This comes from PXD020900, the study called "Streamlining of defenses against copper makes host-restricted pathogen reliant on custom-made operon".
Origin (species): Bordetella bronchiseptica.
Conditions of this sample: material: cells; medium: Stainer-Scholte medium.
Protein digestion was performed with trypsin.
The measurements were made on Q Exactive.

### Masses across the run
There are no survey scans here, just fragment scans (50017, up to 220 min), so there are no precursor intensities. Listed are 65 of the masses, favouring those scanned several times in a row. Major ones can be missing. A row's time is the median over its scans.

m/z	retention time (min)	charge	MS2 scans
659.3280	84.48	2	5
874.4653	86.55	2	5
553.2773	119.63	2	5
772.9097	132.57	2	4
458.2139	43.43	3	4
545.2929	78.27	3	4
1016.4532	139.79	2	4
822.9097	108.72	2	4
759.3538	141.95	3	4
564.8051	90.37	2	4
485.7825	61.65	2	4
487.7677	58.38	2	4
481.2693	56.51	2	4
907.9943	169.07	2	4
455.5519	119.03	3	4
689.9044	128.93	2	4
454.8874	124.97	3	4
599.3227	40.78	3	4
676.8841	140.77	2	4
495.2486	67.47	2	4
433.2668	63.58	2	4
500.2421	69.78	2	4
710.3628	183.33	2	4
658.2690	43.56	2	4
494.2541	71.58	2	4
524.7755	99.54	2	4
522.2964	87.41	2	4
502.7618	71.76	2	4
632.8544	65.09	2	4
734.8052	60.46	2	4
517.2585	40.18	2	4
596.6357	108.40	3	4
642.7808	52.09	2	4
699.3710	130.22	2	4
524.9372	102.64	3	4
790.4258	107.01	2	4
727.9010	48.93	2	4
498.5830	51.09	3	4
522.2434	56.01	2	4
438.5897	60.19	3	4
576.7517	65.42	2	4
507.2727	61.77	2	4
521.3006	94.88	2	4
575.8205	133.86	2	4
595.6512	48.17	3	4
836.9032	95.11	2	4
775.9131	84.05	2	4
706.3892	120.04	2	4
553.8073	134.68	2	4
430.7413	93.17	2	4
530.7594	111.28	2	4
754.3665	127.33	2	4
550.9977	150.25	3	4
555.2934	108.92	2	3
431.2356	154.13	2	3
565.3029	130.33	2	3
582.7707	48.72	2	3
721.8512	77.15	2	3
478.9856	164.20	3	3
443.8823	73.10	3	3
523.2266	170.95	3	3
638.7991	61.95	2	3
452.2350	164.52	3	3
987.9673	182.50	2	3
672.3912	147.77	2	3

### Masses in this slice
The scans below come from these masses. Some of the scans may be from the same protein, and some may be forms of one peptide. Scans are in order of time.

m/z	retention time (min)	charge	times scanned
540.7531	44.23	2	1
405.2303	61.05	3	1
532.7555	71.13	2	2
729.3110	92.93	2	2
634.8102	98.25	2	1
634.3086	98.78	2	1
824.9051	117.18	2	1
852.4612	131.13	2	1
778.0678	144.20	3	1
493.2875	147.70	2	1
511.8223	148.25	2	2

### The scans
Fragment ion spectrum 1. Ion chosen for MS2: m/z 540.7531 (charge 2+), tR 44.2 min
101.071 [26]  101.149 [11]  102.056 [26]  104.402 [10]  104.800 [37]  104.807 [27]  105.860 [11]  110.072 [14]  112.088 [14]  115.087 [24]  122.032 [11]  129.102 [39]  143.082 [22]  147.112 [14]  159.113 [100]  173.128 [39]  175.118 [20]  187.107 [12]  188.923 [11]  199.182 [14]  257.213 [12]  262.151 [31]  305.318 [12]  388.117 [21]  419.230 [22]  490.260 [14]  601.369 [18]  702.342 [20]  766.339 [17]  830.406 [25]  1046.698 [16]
Assignments: 175.118 -> y1, 262.151 -> y2, 490.260 -> y4, 766.339 -> y6, 187.107 -> b2, 702.342 -> y6-64, 159.113 -> a2, 101.071 -> immonium Q, 102.056 -> immonium E, 112.088 -> immonium R-17
Rank 1: SVQEM(ox)VESR
Match confidence: 0.99
Not ruled out: none in contention

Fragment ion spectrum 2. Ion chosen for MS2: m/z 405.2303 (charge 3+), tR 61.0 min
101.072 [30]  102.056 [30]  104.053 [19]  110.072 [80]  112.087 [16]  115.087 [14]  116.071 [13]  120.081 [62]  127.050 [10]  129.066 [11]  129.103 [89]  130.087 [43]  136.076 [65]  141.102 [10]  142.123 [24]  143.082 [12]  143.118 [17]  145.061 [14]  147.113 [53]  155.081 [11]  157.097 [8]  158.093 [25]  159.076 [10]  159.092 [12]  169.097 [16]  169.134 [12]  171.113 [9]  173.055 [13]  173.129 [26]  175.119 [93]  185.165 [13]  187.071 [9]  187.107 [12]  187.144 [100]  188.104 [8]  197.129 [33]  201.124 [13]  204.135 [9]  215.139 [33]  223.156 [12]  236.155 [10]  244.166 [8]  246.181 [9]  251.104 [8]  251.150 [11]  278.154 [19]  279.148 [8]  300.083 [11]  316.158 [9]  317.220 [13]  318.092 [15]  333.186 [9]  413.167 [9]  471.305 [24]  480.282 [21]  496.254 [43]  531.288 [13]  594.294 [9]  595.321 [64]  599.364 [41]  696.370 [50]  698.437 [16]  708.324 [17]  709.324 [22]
Assignments: -
Rank 1: not identified

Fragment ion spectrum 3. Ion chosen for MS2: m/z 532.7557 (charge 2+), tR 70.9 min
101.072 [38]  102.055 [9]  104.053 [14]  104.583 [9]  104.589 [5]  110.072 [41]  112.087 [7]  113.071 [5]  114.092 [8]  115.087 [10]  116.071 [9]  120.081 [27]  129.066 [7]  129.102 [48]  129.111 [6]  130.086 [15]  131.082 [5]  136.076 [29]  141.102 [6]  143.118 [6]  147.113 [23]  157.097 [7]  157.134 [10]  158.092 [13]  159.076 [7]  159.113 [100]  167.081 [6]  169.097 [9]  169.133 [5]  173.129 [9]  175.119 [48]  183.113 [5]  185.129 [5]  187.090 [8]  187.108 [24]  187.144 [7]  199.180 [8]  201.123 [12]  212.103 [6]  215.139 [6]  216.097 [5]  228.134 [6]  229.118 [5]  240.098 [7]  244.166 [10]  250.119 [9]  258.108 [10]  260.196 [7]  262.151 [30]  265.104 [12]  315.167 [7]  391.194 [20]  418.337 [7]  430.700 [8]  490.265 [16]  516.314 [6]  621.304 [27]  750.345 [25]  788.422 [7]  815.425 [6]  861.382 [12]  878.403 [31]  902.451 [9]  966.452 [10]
Against scan 1, this peptide measures about 15.99 Da lighter. The peaks in common include that scan's b2, y1, y2 and y4. Moved by the same mass: scan 1's y6 to 750.345.
Assignments: 175.119 -> y1, 262.151 -> y2, 391.194 -> y3, 490.265 -> y4, 621.304 -> y5, 750.345 -> y6, 878.403 -> y7, 187.108 -> b2, 315.167 -> b3, 158.092 -> y1-17, 861.382 -> y7-17, 430.700 -> y7-18^2, 169.097 -> b2-18, 159.113 -> a2, 201.123 -> int VE-28, 228.134 -> int VQ, 229.118 -> int VE, 240.098 -> int QE-18, 258.108 -> int QE, 101.072 -> immonium Q, 102.055 -> immonium E, 104.053 -> immonium M, 112.087 -> immonium R-17
Rank 1: SVQEMVESR
Match confidence: 0.99
Not ruled out: none in contention

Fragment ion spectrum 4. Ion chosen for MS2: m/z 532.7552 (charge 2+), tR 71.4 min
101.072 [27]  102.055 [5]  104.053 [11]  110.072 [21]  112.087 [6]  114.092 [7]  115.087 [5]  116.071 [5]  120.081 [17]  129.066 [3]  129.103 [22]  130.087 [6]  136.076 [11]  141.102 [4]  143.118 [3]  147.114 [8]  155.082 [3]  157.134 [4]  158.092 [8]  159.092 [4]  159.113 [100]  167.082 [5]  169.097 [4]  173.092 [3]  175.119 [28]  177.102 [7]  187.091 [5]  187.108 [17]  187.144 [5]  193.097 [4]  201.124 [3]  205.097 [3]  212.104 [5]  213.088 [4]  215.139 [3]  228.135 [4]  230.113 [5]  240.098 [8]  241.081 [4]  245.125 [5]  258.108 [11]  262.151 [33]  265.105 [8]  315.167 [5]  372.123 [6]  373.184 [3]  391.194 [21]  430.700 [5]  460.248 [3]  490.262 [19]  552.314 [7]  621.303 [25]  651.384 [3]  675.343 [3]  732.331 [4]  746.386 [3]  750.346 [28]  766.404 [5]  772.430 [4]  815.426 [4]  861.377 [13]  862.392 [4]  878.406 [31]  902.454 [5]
Same precursor as scan 3. The peaks in common include scan 3's b3, y1, y2, y3, y4, y5, y6 and y7.
Assignments: 175.119 -> y1, 262.151 -> y2, 391.194 -> y3, 490.262 -> y4, 621.303 -> y5, 750.346 -> y6, 878.406 -> y7, 187.108 -> b2, 315.167 -> b3, 158.092 -> y1-17, 245.125 -> y2-17, 373.184 -> y3-18, 732.331 -> y6-18, 861.377 -> y7-17, 430.700 -> y7-18^2, 169.097 -> b2-18, 159.113 -> a2, 228.135 -> int VQ, 230.113 -> int QE-28, 240.098 -> int QE-18, 258.108 -> int QE, 101.072 -> immonium Q, 102.055 -> immonium E, 104.053 -> immonium M, 112.087 -> immonium R-17
Rank 1: SVQEMVESR
Match confidence: 0.99
Not ruled out: none in contention

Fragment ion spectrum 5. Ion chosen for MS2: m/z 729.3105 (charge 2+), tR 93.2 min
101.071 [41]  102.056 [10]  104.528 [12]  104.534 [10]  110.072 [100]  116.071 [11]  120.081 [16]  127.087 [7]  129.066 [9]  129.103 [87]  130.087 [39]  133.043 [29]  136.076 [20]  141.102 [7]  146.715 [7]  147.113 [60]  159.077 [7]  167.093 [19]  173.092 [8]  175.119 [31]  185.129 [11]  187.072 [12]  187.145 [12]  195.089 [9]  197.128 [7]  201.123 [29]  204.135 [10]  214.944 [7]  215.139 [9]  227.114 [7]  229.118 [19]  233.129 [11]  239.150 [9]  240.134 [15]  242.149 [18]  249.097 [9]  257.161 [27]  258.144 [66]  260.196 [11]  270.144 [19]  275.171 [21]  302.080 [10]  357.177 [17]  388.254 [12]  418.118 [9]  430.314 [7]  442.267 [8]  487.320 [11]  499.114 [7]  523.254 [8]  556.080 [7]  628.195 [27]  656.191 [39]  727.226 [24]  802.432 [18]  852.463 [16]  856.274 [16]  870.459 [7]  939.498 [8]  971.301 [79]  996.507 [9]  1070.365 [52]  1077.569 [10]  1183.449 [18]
Assignments: -
Rank 1: unidentified

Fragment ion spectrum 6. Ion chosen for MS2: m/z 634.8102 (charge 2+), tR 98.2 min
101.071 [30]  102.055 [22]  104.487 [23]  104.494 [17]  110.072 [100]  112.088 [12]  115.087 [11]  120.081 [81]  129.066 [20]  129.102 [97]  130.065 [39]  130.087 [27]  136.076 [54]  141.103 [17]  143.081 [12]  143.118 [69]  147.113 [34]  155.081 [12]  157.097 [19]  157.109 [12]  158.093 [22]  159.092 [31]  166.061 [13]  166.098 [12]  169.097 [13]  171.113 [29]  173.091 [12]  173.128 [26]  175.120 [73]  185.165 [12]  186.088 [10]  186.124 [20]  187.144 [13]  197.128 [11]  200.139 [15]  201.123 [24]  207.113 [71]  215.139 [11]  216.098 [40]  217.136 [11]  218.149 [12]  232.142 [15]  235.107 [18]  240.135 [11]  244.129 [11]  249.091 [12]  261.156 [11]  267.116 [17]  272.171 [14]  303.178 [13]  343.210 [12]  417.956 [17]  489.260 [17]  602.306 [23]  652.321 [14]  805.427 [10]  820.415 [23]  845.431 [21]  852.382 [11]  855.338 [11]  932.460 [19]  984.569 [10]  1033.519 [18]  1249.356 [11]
Assignments: 175.120 -> y1, 272.171 -> y2, 343.210 -> y3, 602.306 -> y5, 845.431 -> y8, 932.460 -> y9, 1033.519 -> y10, 235.107 -> b2, 157.109 -> y1-18, 158.093 -> y1-17, 207.113 -> a2, 244.129 -> int GSV, 112.088 -> immonium R-17, 120.081 -> immonium F
Rank 1: SFTSGSVC(cam)VAPR picked at isotope +1
Match confidence: 0.99
Not ruled out: none in contention

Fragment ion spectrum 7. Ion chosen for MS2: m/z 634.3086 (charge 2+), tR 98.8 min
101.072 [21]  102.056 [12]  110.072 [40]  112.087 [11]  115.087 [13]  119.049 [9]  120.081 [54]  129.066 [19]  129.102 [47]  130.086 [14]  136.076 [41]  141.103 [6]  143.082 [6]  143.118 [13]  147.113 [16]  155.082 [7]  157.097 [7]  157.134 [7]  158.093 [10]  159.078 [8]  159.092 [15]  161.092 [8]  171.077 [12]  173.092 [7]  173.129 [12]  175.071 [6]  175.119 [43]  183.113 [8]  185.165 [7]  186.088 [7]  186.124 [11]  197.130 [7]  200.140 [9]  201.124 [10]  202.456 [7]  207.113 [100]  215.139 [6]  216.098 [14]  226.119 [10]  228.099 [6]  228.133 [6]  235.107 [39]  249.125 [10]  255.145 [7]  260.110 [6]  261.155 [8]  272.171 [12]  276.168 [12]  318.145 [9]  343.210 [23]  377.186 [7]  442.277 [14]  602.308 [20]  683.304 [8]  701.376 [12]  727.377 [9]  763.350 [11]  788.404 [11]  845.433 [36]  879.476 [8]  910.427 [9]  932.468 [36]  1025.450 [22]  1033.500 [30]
Assignments: 175.119 -> y1, 272.171 -> y2, 343.210 -> y3, 442.277 -> y4, 602.308 -> y5, 701.376 -> y6, 788.404 -> y7, 845.433 -> y8, 932.468 -> y9, 1033.500 -> y10, 235.107 -> b2, 158.093 -> y1-17, 255.145 -> y2-17, 318.145 -> b3-18, 207.113 -> a2, 249.125 -> int FT, 112.087 -> immonium R-17, 120.081 -> immonium F
Rank 1: SFTSGSVC(cam)VAPR
Match confidence: 0.99
Not ruled out: none in contention

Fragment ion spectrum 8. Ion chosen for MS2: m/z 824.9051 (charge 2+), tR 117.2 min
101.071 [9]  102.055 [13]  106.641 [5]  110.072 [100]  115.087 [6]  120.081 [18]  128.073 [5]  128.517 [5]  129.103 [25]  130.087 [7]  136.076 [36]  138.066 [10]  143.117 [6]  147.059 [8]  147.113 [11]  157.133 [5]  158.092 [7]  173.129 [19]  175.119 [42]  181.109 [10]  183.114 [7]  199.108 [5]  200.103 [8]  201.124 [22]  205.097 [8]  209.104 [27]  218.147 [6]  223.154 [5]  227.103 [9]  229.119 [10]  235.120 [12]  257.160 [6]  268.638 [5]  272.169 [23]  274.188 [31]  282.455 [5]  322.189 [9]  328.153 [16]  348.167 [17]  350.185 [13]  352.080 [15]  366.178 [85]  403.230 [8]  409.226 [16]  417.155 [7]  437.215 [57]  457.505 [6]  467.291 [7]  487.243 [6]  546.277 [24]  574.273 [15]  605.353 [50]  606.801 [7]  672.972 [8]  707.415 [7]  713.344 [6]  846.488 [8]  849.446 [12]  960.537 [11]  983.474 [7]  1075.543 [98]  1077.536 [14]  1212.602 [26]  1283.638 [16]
Assignments: 175.119 -> y1, 274.188 -> y2, 403.230 -> y3, 849.446 -> y7, 1075.543 -> y9, 1212.602 -> y10, 606.801 -> y10^2, 1283.638 -> y11, 229.119 -> b2, 366.178 -> b3, 437.215 -> b4, 574.273 -> b5, 158.092 -> y1-17, 257.160 -> y2-17, 348.167 -> b3-18, 201.124 -> a2, 546.277 -> a5, 181.109 -> int HA-28, 199.108 -> int PE-28, 205.097 -> int GF, 209.104 -> int HA, 227.103 -> int PE, 235.120 -> int HP, 322.189 -> int LHA, 102.055 -> immonium E, 110.072 -> immonium H, 120.081 -> immonium F
Rank 1: DLHAHPELGFEEVR
Match confidence: 0.99
Not ruled out: none in contention

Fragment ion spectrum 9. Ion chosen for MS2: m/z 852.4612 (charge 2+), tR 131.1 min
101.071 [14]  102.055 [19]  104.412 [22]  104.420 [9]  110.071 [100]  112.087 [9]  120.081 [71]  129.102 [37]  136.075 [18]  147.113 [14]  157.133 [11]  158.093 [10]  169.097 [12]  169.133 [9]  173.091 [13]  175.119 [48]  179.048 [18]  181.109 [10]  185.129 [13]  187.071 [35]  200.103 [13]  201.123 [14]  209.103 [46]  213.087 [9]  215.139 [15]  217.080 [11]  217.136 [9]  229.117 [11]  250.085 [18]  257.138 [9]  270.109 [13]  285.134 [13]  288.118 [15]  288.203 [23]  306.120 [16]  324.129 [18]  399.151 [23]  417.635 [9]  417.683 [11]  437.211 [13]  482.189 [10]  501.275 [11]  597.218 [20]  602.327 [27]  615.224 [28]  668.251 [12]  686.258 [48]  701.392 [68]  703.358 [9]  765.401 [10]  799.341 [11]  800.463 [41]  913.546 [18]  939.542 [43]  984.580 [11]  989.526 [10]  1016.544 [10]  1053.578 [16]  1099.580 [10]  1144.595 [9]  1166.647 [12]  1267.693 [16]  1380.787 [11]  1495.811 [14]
Assignments: 175.119 -> y1, 288.203 -> y2, 939.542 -> y9, 1053.578 -> y10, 1166.647 -> y11, 1267.693 -> y12, 1380.787 -> y13, 1495.811 -> y14, 209.103 -> b2, 324.129 -> b3, 437.211 -> b4, 765.401 -> b7, 158.093 -> y1-17, 306.120 -> b3-18, 181.109 -> a2, 101.071 -> immonium Q, 110.071 -> immonium H, 112.087 -> immonium R-17
Rank 1: HADLTLNPAANQAVLR
Match confidence: 0.99
Not ruled out: none in contention

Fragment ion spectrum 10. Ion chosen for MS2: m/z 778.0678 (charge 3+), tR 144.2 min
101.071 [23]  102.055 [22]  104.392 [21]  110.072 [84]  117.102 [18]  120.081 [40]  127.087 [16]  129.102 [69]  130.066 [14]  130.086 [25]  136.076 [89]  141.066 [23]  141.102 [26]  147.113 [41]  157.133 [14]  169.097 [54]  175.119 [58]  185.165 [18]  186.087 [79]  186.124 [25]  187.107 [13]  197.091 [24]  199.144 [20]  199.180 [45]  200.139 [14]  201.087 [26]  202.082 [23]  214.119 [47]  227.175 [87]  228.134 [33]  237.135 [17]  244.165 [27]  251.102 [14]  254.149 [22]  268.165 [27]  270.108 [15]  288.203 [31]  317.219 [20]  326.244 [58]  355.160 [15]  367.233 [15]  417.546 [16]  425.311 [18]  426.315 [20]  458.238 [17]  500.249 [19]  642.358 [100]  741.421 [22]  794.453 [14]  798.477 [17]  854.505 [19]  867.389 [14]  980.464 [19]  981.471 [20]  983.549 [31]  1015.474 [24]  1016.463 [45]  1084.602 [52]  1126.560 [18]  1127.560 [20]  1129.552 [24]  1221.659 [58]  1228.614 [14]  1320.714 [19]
Assignments: 175.119 -> y1, 288.203 -> y2, 642.358 -> y6, 741.421 -> y7, 854.505 -> y8, 983.549 -> y9, 1084.602 -> y10, 1221.659 -> y11, 1320.714 -> y12, 794.453 -> y15^2, 214.119 -> b2, 197.091 -> b2-17, 186.124 -> a2, 254.149 -> int VPG, 268.165 -> int PAV, 355.160 -> int PGAE, 367.233 -> int PAVV, 102.055 -> immonium E, 110.072 -> immonium H
Rank 1: VNSNDNTPAVVHTEIVPGAEIR
Match confidence: 0.99
Not ruled out: none in contention

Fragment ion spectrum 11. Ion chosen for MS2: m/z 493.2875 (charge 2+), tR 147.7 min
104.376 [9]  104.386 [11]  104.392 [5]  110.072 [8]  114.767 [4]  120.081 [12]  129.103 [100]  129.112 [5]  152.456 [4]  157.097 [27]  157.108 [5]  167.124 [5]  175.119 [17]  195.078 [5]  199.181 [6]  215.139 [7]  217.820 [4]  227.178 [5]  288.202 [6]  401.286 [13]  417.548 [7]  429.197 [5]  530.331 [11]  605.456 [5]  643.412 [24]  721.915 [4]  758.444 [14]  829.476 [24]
Assignments: 175.119 -> y1, 288.202 -> y2, 401.286 -> y3, 530.331 -> y4, 643.412 -> y5, 758.444 -> y6, 829.476 -> y7, 157.097 -> b2, 157.108 -> y1-18, 129.103 -> a2, 429.197 -> int ADLE, 129.112 -> immonium R
Rank 1: GVADLEIIR
Match confidence: 0.99
Not ruled out: none in contention

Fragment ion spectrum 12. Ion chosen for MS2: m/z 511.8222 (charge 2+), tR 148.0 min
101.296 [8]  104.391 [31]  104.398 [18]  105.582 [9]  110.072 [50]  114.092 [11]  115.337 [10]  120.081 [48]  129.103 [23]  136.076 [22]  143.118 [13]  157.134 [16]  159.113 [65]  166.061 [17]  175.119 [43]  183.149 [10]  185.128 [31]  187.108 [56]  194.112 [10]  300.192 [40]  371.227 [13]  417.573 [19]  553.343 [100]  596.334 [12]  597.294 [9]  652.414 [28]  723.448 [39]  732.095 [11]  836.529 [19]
Assignments: 175.119 -> y1, 553.343 -> y5, 652.414 -> y6, 723.448 -> y7, 836.529 -> y8, 187.108 -> b2, 300.192 -> b3, 371.227 -> b4, 159.113 -> a2, 157.134 -> int IA-28, 185.128 -> int IA
Rank 1: SVIAVPPLAR
Match confidence: 0.99
Not ruled out: none in contention

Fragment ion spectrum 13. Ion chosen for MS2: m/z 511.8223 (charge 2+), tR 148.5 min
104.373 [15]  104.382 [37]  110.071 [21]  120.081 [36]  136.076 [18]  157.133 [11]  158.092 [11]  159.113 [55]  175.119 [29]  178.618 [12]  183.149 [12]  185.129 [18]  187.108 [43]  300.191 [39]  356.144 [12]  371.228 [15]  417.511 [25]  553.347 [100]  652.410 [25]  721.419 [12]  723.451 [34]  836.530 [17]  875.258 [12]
Same precursor as scan 12. Recurring here: that scan's b2, b3, b4, y1, y5, y6, y7 and y8.
Assignments: 175.119 -> y1, 553.347 -> y5, 652.410 -> y6, 723.451 -> y7, 836.530 -> y8, 187.108 -> b2, 300.191 -> b3, 371.228 -> b4, 158.092 -> y1-17, 159.113 -> a2, 157.133 -> int IA-28, 185.129 -> int IA
Rank 1: SVIAVPPLAR
Match confidence: 0.99
Not ruled out: none in contention

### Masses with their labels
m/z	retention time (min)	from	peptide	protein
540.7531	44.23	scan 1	SVQEM(ox)VESR	Hydrolase (A0A0H3LWL0)
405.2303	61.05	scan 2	no label	-
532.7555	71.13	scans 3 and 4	SVQEMVESR	Hydrolase (A0A0H3LWL0)
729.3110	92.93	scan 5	no label	-
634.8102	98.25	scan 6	SFTSGSVC(cam)VAPR picked at isotope +1	Dihydrodipicolinate synthase family protein (A0A0H3LU77)
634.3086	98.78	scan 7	SFTSGSVC(cam)VAPR	Dihydrodipicolinate synthase family protein (A0A0H3LU77)
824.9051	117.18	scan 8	DLHAHPELGFEEVR	Hydrolase (A0A0H3LWL0)
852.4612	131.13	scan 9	HADLTLNPAANQAVLR	Dihydrodipicolinate synthase family protein (A0A0H3LU77)
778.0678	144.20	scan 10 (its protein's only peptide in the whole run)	VNSNDNTPAVVHTEIVPGAEIR	Fumarate hydratase (A0ABR4RJF4) (rests on one peptide)
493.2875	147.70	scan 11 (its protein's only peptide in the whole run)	GVADLEIIR	grxC (rests on one peptide)
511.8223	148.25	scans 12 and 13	SVIAVPPLAR	Dihydrodipicolinate synthase family protein (A0A0H3LU77)

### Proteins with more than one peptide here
- Scans 1, 3, 4 and 8: 2 peptides of Hydrolase (BB4209, A0A0H3LWL0). These scans cover residues 23-36 and 270-278 of its 397 residues.
- Scans 6, 7, 9, 12 and 13: 3 peptides of Dihydrodipicolinate synthase family protein (BB1995, A0A0H3LU77). These scans cover residues 14-39 and 211-222 of its 305 residues.